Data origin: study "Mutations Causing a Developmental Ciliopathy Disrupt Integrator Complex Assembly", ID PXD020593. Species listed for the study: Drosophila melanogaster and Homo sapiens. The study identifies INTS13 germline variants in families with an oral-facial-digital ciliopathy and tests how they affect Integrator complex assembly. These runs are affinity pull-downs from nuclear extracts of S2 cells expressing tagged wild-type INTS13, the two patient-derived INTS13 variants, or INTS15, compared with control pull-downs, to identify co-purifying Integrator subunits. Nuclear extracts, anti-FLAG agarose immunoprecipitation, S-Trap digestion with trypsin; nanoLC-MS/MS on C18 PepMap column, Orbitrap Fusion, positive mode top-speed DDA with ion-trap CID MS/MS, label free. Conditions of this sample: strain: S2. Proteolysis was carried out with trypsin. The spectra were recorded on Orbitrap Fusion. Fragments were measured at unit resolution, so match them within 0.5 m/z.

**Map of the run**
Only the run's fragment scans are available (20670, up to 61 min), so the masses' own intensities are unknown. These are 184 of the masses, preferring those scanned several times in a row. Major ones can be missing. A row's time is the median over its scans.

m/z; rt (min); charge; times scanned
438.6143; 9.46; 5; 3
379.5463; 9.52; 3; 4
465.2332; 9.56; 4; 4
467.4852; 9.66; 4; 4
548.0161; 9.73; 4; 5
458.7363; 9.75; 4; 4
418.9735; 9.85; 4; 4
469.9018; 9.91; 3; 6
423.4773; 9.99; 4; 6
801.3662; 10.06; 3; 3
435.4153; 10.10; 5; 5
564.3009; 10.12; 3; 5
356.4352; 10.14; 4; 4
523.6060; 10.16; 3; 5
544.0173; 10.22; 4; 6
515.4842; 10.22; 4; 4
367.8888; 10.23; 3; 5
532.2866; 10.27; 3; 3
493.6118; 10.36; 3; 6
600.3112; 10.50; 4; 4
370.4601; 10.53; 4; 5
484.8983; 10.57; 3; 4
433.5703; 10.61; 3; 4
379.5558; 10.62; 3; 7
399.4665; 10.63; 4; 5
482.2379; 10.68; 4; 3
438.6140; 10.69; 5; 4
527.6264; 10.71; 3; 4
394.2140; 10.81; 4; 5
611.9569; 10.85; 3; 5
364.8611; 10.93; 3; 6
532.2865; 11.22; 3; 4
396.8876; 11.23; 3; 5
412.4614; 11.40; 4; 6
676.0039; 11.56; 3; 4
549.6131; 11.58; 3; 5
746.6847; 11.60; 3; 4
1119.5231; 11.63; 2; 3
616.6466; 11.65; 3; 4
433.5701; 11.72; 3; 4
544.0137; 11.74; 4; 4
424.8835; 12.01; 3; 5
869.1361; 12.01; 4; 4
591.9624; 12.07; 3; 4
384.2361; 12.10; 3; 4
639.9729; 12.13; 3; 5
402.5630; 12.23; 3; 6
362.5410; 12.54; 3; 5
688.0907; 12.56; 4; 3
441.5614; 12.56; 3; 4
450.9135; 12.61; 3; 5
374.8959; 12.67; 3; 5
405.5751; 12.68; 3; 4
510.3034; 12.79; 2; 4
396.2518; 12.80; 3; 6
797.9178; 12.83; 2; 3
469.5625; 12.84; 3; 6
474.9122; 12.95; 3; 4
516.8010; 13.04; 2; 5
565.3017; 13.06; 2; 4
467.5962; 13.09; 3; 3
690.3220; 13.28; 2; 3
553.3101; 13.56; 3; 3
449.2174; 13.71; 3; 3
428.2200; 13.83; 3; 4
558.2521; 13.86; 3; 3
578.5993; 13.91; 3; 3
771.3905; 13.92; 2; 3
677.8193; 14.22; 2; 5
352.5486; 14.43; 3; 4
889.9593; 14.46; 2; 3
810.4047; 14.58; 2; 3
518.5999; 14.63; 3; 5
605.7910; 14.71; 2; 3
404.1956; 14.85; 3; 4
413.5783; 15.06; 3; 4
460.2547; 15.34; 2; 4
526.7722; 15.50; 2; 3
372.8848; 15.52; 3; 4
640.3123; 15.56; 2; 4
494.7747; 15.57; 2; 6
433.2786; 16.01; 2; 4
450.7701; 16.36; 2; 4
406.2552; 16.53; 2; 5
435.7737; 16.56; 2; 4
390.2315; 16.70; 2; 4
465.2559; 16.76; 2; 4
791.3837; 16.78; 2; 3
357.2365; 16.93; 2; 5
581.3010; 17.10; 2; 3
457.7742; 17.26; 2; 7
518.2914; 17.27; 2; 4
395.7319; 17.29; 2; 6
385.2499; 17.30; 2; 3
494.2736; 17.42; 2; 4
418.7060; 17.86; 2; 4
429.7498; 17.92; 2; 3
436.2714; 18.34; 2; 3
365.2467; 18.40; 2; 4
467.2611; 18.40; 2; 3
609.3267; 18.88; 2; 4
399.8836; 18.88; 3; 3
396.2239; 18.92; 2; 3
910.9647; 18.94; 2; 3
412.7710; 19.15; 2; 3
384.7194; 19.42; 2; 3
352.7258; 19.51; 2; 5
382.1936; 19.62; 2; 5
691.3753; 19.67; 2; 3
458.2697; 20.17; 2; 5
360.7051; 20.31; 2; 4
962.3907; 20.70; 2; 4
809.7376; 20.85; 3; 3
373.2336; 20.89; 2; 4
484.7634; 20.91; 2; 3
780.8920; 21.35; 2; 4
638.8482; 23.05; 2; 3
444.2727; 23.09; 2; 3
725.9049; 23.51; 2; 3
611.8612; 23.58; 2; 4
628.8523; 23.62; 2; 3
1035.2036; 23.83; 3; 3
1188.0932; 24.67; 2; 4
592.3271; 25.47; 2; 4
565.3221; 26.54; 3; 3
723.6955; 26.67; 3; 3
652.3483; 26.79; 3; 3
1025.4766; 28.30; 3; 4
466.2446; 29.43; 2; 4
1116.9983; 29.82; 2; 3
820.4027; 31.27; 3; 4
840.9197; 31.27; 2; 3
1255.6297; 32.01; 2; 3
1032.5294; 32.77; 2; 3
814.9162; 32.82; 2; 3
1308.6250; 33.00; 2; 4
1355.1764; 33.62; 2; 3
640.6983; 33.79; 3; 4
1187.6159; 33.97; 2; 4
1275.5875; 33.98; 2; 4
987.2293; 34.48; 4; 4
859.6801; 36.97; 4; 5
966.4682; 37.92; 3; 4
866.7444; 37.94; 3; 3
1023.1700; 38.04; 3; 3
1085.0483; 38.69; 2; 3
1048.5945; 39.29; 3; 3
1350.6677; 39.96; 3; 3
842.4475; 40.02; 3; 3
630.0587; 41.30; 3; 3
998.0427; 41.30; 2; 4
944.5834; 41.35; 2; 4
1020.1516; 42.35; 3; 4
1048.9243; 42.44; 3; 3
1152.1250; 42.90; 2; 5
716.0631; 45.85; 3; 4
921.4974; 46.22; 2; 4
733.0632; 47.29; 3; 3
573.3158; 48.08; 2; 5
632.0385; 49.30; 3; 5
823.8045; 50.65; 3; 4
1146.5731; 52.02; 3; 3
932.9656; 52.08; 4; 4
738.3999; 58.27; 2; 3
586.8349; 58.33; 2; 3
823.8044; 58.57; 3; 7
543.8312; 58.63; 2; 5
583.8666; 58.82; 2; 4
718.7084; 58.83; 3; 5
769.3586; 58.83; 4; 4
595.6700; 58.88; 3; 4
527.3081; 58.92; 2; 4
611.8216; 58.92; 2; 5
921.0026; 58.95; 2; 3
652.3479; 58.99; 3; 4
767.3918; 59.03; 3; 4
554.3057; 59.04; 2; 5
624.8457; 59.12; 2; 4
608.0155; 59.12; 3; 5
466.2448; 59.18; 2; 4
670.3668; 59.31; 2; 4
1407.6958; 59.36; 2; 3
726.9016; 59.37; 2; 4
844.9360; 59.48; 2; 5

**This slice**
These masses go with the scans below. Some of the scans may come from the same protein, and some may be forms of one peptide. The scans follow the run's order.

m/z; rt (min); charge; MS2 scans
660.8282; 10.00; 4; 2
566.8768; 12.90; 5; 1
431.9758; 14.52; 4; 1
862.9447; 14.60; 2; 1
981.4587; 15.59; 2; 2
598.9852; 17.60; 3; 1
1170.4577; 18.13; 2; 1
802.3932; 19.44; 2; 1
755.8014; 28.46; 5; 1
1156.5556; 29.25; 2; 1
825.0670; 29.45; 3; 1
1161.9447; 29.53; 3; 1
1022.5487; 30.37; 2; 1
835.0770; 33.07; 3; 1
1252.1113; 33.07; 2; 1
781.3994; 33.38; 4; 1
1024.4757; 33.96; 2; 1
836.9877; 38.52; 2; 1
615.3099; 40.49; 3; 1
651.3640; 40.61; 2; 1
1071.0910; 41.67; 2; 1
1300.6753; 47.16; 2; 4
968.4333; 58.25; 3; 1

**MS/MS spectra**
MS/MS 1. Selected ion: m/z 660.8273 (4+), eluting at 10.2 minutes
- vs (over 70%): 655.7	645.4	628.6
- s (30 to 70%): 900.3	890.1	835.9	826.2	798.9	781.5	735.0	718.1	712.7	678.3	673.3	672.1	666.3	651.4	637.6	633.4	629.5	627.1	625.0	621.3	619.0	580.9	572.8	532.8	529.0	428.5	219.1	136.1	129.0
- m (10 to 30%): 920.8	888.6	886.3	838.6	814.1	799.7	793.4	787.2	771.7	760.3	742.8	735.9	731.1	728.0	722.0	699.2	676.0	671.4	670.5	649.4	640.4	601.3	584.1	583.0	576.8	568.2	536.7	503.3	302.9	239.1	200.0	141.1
Hits: no peptide assigned

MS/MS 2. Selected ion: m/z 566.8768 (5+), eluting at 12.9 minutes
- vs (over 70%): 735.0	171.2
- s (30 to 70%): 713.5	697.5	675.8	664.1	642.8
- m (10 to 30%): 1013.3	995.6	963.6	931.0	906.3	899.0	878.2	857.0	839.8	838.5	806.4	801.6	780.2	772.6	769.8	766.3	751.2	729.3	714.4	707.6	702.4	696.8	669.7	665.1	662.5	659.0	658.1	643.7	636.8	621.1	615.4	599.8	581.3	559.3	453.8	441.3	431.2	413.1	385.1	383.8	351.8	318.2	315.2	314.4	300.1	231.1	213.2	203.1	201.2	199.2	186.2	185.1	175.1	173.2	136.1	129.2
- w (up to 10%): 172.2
Hits: {"VVDDSILVEGKHEERQDDHGHIM(ox)R": "confident, 99%"}
Matched peaks: y18(3+) or b19(3+) 735.0; a2 171.2; y17(3+) 697.5; y16(3+) 664.1; b2 199.2; y6(2+) 383.8; y13(2+) 838.5; y16(2+) 995.6; y6 766.3; y15(2+) 931.0; y5(2+) or b6(2+) 315.2; y1 175.1; y7(2+) 441.3; y12(2+) 769.8

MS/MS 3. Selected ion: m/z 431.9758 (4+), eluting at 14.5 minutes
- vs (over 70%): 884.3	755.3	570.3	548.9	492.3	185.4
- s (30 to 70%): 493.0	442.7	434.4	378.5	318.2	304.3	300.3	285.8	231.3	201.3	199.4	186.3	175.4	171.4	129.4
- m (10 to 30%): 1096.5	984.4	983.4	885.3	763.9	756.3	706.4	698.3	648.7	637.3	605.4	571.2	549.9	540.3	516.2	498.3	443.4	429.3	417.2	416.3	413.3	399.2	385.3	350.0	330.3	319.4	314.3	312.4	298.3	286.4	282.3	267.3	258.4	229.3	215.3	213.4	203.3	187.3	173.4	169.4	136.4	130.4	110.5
Against scan 2, the neutral mass is about 1105.47 Da lighter. Recurring here: scan 2's b2 and y1. Shifted by that mass, divided by the ion's charge: scan 2's y13(2+) to 285.8 (y4(2+) here), y15(2+) to 378.5 (y6(2+) here), y16(2+) to 442.7 (y7(2+) here).
Hits: {"VVDDSILVEGKHEER": "confident, 99%"}
Matched peaks: y4 570.3; y9(2+) 548.9; y8(2+) 492.3; y7 884.3; y6 755.3; a2 171.4; y6(2+) 378.5; y7(2+) 442.7; y2 304.3; y4(2+) 285.8; y1 175.4; b2 199.4; y7+i 885.3; y4+i 571.2; y8 983.4; y6+i 756.3; b5 516.2; b3 314.3; b5-18 498.3; y3-17 416.3; y10(2+) 605.4; y9 1096.5; b4 429.3; y5(2+) 350.0; y5 698.3; y13(2+) 763.9; y8+i 984.4; y12(2+) 706.4

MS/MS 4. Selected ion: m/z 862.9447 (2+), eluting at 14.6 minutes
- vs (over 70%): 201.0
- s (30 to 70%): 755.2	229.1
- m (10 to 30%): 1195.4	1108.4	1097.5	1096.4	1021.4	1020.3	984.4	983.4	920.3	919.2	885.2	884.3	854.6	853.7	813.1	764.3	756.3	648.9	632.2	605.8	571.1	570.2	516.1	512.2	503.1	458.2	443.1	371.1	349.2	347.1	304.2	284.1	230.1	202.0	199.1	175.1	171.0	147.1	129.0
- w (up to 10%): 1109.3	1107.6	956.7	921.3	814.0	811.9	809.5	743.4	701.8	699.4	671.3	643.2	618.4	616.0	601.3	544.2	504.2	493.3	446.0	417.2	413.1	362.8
The same neutral mass as scan 3, at another charge and at about the same time. Recurring here: scan 3's b5, y1, y2, y4, y6, y7, y8 and y9.
Hits: {"VVDDSILVEGKHEER": "confident, 99%"}
Matched peaks: y6 755.2; y9 1096.4; y8 983.4; y7 884.3; y9+i 1097.5; a2 171.0; y7+i 885.2; y6+i 756.3; y1 175.1; y4 570.2; b2 199.1; precursor-18(2+) 853.7; y2 304.2; b5 516.1; y8+i 984.4; y11(2+) 648.9; a6 601.3

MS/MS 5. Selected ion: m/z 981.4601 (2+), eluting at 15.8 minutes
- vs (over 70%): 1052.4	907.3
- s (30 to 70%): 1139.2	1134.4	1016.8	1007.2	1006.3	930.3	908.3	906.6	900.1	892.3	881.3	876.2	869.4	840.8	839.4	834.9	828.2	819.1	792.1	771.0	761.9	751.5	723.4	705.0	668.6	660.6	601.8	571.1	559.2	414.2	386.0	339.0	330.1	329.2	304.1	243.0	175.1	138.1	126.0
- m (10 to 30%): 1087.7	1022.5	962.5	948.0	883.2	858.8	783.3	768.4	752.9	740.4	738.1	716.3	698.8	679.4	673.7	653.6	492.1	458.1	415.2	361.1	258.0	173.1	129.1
Hits: {"IESLQQEQVDSSAQDER": "confident, 99%"}
Matched peaks: y8 907.3; y2 304.1; b3 330.1; y10 1134.4; b5 571.1; y9 1006.3; y1 175.1; b7 828.2; y7 792.1; y8+i 908.3; b2 243.0; y6 705.0; y9+i 1007.2

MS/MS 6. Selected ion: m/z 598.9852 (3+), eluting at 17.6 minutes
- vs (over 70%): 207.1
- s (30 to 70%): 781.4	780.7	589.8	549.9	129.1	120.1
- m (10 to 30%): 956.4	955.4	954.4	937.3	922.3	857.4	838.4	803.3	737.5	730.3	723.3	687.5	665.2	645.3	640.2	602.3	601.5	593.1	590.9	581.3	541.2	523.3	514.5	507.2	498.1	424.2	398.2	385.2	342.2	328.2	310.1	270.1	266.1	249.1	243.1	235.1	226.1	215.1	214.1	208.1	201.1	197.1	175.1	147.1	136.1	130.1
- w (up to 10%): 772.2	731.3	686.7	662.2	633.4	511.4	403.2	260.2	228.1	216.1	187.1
Hits: {"SFSTGLHKVDTVVNYK": "confident, 99%"}
Matched peaks: a2 207.1; y14(2+) 781.4; y1-18 129.1; F immonium 120.1; y1 147.1; b2 235.1; Y immonium 136.1; y13(2+) 737.5; y7 838.4; y8 937.3; y3 424.2; b7 730.3; y6 723.3; y4 523.3; y2 310.1; y12(2+) or b13(2+) 686.7

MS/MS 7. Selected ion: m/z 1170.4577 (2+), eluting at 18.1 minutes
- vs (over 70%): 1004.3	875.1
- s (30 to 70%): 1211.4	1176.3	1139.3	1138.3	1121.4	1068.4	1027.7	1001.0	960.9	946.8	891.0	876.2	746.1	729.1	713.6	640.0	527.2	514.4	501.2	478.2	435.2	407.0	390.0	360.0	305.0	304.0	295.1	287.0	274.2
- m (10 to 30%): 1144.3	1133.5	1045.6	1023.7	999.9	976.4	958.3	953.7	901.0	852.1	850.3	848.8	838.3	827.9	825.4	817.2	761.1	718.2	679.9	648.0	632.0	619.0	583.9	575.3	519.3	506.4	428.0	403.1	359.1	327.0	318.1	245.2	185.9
Hits: {"TSDMANLDDEDEEENNDEVR": "confident, 99%"}
Matched peaks: y7 875.1; y8 1004.3; y2 274.2; y6 746.1; b3 304.0; b4 435.2; y7+i 876.2; y3 403.1; y9 1133.5; y5 632.0

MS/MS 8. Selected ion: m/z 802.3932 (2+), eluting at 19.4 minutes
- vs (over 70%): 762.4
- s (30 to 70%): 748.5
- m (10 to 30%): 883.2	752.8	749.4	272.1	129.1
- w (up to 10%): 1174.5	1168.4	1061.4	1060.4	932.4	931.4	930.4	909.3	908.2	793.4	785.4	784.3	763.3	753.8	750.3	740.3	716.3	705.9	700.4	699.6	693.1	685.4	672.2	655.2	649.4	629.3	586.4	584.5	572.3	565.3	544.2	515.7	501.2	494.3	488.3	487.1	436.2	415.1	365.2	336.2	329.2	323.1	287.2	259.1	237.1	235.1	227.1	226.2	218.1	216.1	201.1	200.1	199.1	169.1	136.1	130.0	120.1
Hits: unknown

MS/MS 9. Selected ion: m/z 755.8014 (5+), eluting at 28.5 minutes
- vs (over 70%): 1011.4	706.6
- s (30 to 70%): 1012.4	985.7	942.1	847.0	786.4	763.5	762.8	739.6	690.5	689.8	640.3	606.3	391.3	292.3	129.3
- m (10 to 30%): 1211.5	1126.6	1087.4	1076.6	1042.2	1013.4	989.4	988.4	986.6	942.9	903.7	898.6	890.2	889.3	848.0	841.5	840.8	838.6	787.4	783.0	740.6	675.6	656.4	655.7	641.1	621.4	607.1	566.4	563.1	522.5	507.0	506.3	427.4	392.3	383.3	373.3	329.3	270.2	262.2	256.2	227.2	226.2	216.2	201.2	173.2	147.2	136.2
Hits: {"YKVPDGYKAEQVVSQLSSDGVLTVSIPKPQAVEDK": "confident, 99%"}
Matched peaks: y9 1011.4; y13(2+) 706.6; y3 or b3 391.3; y7 786.4; y1-18 129.3; y19(2+) 985.7; b15(2+) 847.0; y9+i 1012.4; b2 292.3; y18(2+) 942.1; b13(2+) 739.6; b11(2+) 640.3; y11(2+) 606.3; y17(2+) 898.6; b16(2+) 903.7; y7+i 787.4; b20(2+) 1076.6; b3-18 or y3-18 373.3; y20(2+) 1042.2; y2 262.2; y11 1211.5; b14(2+) or b22-18(3+) 783.0; Y immonium 136.2; y10(2+) 563.1; y1 147.2

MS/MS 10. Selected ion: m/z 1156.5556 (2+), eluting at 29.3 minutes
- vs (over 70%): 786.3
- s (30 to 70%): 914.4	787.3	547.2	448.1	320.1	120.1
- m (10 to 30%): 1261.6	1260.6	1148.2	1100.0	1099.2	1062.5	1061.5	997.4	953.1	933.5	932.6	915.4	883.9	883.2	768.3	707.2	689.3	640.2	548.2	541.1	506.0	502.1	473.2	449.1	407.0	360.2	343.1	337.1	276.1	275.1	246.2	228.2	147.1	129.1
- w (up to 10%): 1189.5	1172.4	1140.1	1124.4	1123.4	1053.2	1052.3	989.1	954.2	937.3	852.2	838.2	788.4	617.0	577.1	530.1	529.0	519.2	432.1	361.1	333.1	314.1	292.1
Hits: {"DGFQVC(cam)MDVAQFKPSELNVK": "confident, 99%"}
Matched peaks: y7 786.3; b4 448.1; F immonium 120.1; y7+i 787.3; b3 320.1; b5 547.2; y8 914.4; y4 473.2; y9 1061.5; y15(2+) 883.9; y3 360.2; y19(2+) 1099.2; y9+i 1062.5; y8+i 915.4; b4+i 449.1; y1 147.1; y11 1260.6; y17(2+) 997.4; b5+i 548.2; y7-18 768.3; y2 246.2; y3-17 343.1; y6 or b6-18 689.3; y1-18 129.1; b6 707.2; b9 1052.3; b10 1123.4; b5-17 530.1; b7 838.2; a5 519.2; b5-18 529.0; y10 1189.5; a3 292.1; y10-17 1172.4; b9+i 1053.2; b10+i 1124.4

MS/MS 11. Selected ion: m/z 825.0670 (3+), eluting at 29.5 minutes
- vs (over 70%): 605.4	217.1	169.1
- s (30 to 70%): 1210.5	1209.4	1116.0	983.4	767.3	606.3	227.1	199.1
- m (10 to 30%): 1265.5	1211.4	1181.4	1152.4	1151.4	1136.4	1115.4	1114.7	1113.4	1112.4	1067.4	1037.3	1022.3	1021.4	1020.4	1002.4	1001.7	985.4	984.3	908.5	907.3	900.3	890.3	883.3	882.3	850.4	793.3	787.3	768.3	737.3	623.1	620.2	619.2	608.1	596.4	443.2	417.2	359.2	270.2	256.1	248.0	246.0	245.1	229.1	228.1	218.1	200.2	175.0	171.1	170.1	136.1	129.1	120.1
Hits: {"LMNLDQEHLGIPETDFSC(cam)VVR": "confident, 99%"}
Matched peaks: y10(2+) 605.4; a2 217.1; y10 1209.4; y8 983.4; y10+i 1210.5; b2-18 227.1; y6 767.3; b3 359.2; y8+i 984.3; b2 245.1; y5 620.2; b10 1151.4; y7 882.3; y6+i 768.3; y1 175.0; F immonium 120.1; b14-18(2+) or y20(3+) 787.3; y17(2+) 1001.7; y9 1112.4; y9+i 1113.4; y2-18 256.1

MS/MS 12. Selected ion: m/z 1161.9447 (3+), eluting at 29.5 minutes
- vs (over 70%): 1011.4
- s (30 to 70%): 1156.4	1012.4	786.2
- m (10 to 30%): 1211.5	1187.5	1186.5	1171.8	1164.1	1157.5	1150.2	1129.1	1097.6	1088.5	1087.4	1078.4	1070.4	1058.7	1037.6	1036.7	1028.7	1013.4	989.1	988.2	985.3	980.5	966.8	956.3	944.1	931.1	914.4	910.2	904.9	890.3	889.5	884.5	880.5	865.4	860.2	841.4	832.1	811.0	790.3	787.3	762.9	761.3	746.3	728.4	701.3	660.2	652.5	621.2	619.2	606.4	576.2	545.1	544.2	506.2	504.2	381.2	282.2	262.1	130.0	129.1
Compared with scan 9, this peptide measures about 291.16 Da lighter. The peaks in common include that scan's y2, y7, y9, y11 and y11(2+). Moved by the same mass, divided by the ion's charge: that scan's b15(2+) to 701.3 (b13(2+) here), b20(2+) to 931.1 (b18(2+) here).
Hits: {"VPDGYKAEQVVSQLSSDGVLTVSIPKPQAVEDK": "confident, 99%"}
Matched peaks: y9 1011.4; y9+i 1012.4; y7 786.2; b10(2+) or y5-17 544.2; y14(2+) 762.9; y11 1211.5; y7+i 787.3; y11(2+) 606.4; b9 988.2; y9(2+) 506.2; b11 1186.5; b10 or b21(2+) 1087.4; y2 262.1; b18(2+) 931.1; y16(2+) 841.4; b6 660.2; b11+i 1187.5; b19(2+) 980.5; b13(2+) 701.3; b10-17 1070.4; y8 914.4; b8 860.2

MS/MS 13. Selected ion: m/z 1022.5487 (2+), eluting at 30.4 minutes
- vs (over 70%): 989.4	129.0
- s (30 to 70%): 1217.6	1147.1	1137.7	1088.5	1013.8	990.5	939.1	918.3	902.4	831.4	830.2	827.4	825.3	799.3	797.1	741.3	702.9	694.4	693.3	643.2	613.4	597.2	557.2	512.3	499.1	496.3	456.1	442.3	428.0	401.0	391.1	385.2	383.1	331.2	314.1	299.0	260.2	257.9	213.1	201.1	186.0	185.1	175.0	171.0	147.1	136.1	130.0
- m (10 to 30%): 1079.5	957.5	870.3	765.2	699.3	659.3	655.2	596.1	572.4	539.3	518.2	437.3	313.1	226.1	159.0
Hits: {"GQLEALSQDLATSQASLLAK": "probable, 90%", "GLETIEALEVSQDATIAGVK": "unlikely, 10%"}
The fragments do not clearly separate these candidates.
Matched peaks, taking the likeliest candidate: y10 989.4; y1-18 129.0; y1 147.1; y12 1217.6; b3 299.0; y9 918.3; precursor-18(2+) 1013.8; b5 499.1; b4 428.0; y10+i 990.5; b8 827.4; y3 331.2; b7 699.3; y3-18 313.1

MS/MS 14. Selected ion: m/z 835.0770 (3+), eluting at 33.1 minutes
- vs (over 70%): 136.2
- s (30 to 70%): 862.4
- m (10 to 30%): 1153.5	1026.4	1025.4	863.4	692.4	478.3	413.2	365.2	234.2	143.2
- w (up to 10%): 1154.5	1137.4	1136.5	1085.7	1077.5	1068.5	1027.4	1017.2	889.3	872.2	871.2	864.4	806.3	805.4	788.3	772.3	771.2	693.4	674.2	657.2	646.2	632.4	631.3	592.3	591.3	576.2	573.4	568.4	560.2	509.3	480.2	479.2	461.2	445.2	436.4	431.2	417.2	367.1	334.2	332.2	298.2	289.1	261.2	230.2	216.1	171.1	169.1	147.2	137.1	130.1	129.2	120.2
Hits: {"GIYPAEDFNNTQQYGLTILMSK": "confident, 99%"}
Matched peaks: Y immonium 136.2; y8 862.4; y9 1025.4; y4 478.3; y6 692.4; y2 234.2; y8+i 863.4; y3 365.2; a2 143.2; y9+i 1026.4; b4-18 413.2; y10 1153.5; b2 171.1; y5 591.3; y19(2+) 1085.7; b3 334.2; y10+i 1154.5; y6+i 693.4; y7 805.4; y1 147.2; y5-18 573.4; y4+i 479.2; b6 631.3; y5+i 592.3; F immonium 120.2; y7+i 806.3; b4 431.2; y4-17 461.2

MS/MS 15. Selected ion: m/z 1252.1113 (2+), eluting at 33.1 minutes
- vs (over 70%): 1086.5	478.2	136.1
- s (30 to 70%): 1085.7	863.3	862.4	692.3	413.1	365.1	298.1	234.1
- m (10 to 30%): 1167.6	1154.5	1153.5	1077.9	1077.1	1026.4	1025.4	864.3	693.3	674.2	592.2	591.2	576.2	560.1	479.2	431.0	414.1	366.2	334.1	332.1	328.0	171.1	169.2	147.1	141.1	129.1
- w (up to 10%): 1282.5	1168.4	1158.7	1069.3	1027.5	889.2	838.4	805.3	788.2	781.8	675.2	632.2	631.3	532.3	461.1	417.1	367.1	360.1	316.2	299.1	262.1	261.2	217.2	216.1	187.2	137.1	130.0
The same neutral mass as scan 14, at another charge and at about the same time. Recurring here: scan 14's y4, y5, y6, y7, y8, y9, y10 and y19(2+).
Hits: {"GIYPAEDFNNTQQYGLTILMSK": "confident, 99%"}
Matched peaks: Y immonium 136.1; y4 478.2; y3 365.1; b4-18 413.1; y19(2+) 1085.7; y2 234.1; y8 862.4; y6 692.3; y9 1025.4; y4+i 479.2; y5 591.2; y6+i 693.3; y3+i 366.2; y1 147.1; b3 334.1; y1-18 129.1; y10 1153.5; b4-18+i 414.1; b2 171.1; y2-17 217.2; b3-18 316.2; y2-18 216.1; y4-17 461.1; y7 805.3; y11-18(2+) 632.2; b6 631.3

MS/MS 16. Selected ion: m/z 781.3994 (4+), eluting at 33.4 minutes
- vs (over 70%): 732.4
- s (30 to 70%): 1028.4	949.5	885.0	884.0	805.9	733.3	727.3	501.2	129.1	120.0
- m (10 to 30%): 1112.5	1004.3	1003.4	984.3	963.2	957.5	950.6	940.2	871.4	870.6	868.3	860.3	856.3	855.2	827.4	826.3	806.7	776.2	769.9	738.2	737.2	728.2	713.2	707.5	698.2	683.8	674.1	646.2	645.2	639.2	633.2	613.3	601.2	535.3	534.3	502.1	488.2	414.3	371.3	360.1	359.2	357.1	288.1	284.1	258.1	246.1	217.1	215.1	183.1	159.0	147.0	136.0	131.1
Hits: {"GTKPFNPLEQLMGVFPAASSSHVPEPWAK": "confident, 99%"}
Matched peaks: y14(2+) 732.4; y17(2+) 884.0; y15(2+) 805.9; F immonium 120.0; y6 727.3; y4 501.2; y18(2+) 949.5; b20-18(2+) or b20-17(2+) 1028.4; b6 645.2; y6+i 728.2; y7 826.3; y1 147.0; b9 984.3; y4+i 502.1; b10 1112.5; y13(2+) 683.8; a2 131.1

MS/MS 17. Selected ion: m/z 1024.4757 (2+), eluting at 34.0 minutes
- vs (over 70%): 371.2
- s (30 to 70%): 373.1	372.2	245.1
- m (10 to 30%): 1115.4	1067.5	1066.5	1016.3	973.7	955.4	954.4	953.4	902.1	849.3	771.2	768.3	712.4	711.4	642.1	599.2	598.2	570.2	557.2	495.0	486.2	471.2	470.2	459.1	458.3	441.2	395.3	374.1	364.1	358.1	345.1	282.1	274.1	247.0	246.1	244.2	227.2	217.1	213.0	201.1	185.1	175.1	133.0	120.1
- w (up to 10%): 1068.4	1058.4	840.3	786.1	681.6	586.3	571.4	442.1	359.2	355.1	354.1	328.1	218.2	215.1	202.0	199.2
Hits: {"LVC(cam)LAQTFVNMEFMGC(cam)K": "confident, 99%"}
Matched peaks: b3 373.1; y8 1016.3; a3 345.1; y9 1115.4; y3 364.1; y5 642.1; a2 185.1; a4 458.3; y6 771.2; F immonium 120.1; y4 495.0; y7 902.1; b3+i 374.1; b2 213.0; b4 486.2; b7-18 768.3; b5 557.2

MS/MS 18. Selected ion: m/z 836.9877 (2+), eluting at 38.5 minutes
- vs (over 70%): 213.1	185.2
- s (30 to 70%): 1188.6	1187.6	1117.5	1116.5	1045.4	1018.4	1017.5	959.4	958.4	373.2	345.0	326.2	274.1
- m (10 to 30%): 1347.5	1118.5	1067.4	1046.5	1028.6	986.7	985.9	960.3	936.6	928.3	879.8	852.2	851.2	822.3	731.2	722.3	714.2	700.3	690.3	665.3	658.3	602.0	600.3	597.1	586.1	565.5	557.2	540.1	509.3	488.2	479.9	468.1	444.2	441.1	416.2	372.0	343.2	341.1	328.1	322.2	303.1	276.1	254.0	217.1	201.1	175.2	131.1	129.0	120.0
Hits: {"IVLC(cam)AASPFLLDLLK": "confident, 99%"}
Matched peaks: b2 213.1; a2 185.2; b9 959.4; y8 958.4; y11 1187.6; y10 1116.5; y9 1045.4; b3 326.2; y3 373.2; y11+i 1188.6; y10+i 1117.5; y9+i 1046.5; y4 488.2; y12 1347.5; b9+i 960.3; b5 557.2; b4-18 468.1; y1-18 129.0; F immonium 120.0; a6 600.3; y8(2+) 479.9

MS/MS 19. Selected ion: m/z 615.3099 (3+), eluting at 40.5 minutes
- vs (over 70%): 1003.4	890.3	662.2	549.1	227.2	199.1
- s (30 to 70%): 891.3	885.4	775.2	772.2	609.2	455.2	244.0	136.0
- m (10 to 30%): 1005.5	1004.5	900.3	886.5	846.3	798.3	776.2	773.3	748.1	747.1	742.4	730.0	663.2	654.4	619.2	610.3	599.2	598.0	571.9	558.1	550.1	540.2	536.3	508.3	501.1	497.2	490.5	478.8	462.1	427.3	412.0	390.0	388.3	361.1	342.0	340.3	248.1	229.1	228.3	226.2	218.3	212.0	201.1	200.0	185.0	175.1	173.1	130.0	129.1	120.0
Hits: {"DQNEEMVILYTFLTK": "confident, 99%"}
Matched peaks: y9(2+) 549.1; y7 885.4; y6 772.2; y5 609.2; b2 244.0; Y immonium 136.0; F immonium 120.0; y4 508.3; b7 846.3; y6+i 773.3; y2 248.1; y3 361.1; y7+i 886.5; b12(2+) 742.4

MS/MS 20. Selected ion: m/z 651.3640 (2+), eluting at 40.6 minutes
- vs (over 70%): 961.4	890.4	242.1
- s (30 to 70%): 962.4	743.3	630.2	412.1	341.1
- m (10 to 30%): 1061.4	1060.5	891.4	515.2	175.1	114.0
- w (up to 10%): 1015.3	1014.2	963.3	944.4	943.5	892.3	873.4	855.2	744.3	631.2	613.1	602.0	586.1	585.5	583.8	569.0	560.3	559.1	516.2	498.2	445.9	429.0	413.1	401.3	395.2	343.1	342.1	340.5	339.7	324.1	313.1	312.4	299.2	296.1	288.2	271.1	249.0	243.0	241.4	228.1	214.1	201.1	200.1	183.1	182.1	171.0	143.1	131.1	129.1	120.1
Hits: {"(ac)-AQVAFLDNLLR": "confident, 99%"}
Matched peaks: b2 242.1; y8 961.4; y7 890.4; b3 341.1; y8+i 962.4; b4 412.1; y6 743.3; y5 630.2; y4 515.2; y7+i 891.4; y9 1060.5; y1 175.1; b1 114.0; y9+i 1061.4; y5+i 631.2; y2 288.2; y6+i 744.3; a3 313.1; b4+i 413.1; F immonium 120.1; a2 214.1; y4+i 516.2; b5 559.1; y8-17 944.4; y3 401.3; b4-17 395.2; b3-17 324.1; y4-17 498.2; b5+i 560.3; y8-18 943.5

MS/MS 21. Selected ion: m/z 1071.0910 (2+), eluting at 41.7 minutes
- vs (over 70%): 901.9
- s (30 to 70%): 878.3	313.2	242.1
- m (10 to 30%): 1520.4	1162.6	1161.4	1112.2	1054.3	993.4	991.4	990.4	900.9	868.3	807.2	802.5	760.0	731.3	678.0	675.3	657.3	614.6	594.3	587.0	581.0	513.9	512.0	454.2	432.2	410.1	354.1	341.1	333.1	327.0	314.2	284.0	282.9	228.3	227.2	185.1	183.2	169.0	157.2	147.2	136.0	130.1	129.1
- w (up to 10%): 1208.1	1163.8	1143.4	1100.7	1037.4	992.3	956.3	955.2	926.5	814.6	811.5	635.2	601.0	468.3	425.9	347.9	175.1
Hits: {"ALGVPALQDDGLIFLWVTGR": "confident, 99%"}
Matched peaks: b3 242.1; y7 878.3; a4 313.2; y3 333.1; y16(2+) 900.9; b2 185.1; b4 341.1; y6 731.3; a7 594.3; a2 or y1-18 157.2; y4 432.2; b11 1037.4; y1 175.1

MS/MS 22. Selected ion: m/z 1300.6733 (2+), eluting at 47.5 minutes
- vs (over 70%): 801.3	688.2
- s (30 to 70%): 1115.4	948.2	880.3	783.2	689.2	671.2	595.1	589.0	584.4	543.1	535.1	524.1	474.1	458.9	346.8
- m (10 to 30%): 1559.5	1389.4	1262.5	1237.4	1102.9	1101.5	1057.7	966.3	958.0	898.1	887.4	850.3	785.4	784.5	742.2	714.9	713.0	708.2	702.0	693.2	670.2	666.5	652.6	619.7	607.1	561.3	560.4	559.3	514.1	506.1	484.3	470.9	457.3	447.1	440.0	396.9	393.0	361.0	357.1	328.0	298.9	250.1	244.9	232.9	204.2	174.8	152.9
Hits: no peptide assigned

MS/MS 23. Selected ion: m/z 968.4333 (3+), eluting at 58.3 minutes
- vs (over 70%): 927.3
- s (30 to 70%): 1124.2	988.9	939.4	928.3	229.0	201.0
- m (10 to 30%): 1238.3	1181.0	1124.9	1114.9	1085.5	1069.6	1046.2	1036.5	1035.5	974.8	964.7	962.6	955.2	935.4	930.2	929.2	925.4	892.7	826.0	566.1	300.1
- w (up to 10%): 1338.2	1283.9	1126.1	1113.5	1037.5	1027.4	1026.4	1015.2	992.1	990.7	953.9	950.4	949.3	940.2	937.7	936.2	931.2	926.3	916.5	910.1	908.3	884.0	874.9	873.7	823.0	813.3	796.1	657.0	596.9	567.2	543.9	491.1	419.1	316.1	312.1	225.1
Hits: unassigned

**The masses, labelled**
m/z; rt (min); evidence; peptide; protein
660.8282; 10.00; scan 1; unknown; -
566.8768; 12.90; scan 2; VVDDSILVEGKHEERQDDHGHIM(ox)R; Hsp26
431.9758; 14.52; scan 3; VVDDSILVEGKHEER; Hsp26
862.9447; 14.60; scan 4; VVDDSILVEGKHEER; Hsp26
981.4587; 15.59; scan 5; IESLQQEQVDSSAQDER; Golgin245
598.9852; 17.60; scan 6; SFSTGLHKVDTVVNYK; mad2
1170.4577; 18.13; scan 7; TSDMANLDDEDEEENNDEVR; Rat1
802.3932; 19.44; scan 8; unknown; -
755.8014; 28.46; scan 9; YKVPDGYKAEQVVSQLSSDGVLTVSIPKPQAVEDK; Hsp26
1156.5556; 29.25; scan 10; DGFQVC(cam)MDVAQFKPSELNVK; Hsp26
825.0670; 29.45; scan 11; LMNLDQEHLGIPETDFSC(cam)VVR; PCNA
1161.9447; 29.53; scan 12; VPDGYKAEQVVSQLSSDGVLTVSIPKPQAVEDK; Hsp26
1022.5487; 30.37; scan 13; GQLEALSQDLATSQASLLAK; Golgin245
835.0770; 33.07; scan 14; GIYPAEDFNNTQQYGLTILMSK; mad2
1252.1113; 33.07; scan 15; GIYPAEDFNNTQQYGLTILMSK; mad2
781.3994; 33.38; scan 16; GTKPFNPLEQLMGVFPAASSSHVPEPWAK; Rat1
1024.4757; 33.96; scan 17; LVC(cam)LAQTFVNMEFMGC(cam)K; LD33178p (Q9VF83)
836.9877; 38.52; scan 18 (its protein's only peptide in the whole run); IVLC(cam)AASPFLLDLLK; Trl (rests on one peptide)
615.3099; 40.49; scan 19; DQNEEMVILYTFLTK; Set1
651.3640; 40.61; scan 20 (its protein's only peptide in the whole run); (ac)-AQVAFLDNLLR; LD27322p (Q9VE12) (rests on one peptide)
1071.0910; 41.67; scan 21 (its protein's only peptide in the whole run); ALGVPALQDDGLIFLWVTGR; Mettl3 (rests on one peptide)
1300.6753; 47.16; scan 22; unknown; -
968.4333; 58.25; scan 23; unknown; -

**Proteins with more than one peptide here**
- Scans 2, 3, 4, 9, 10 and 12: 5 peptides of Heat shock protein 26 (Hsp26, P02517). These scans cover residues 87-130 and 136-170 of its 208 residues.
- Scans 5 and 13: 2 peptides of Golgin-245 (Golgin245, Q9W1R3). These scans cover residues 739-758 and 853-869 of its 1489 residues.
- Scans 6, 14 and 15: 2 peptides of Mitotic spindle assembly checkpoint protein MAD2A (mad2, Q9VRQ2). These scans cover residues 36-57 and 189-204 of its 207 residues.
- Scans 7 and 16: 2 peptides of 5'-3' exoribonuclease 2 homolog (Rat1, Q9VM71). These scans cover residues 470-489 and 567-595 of its 908 residues.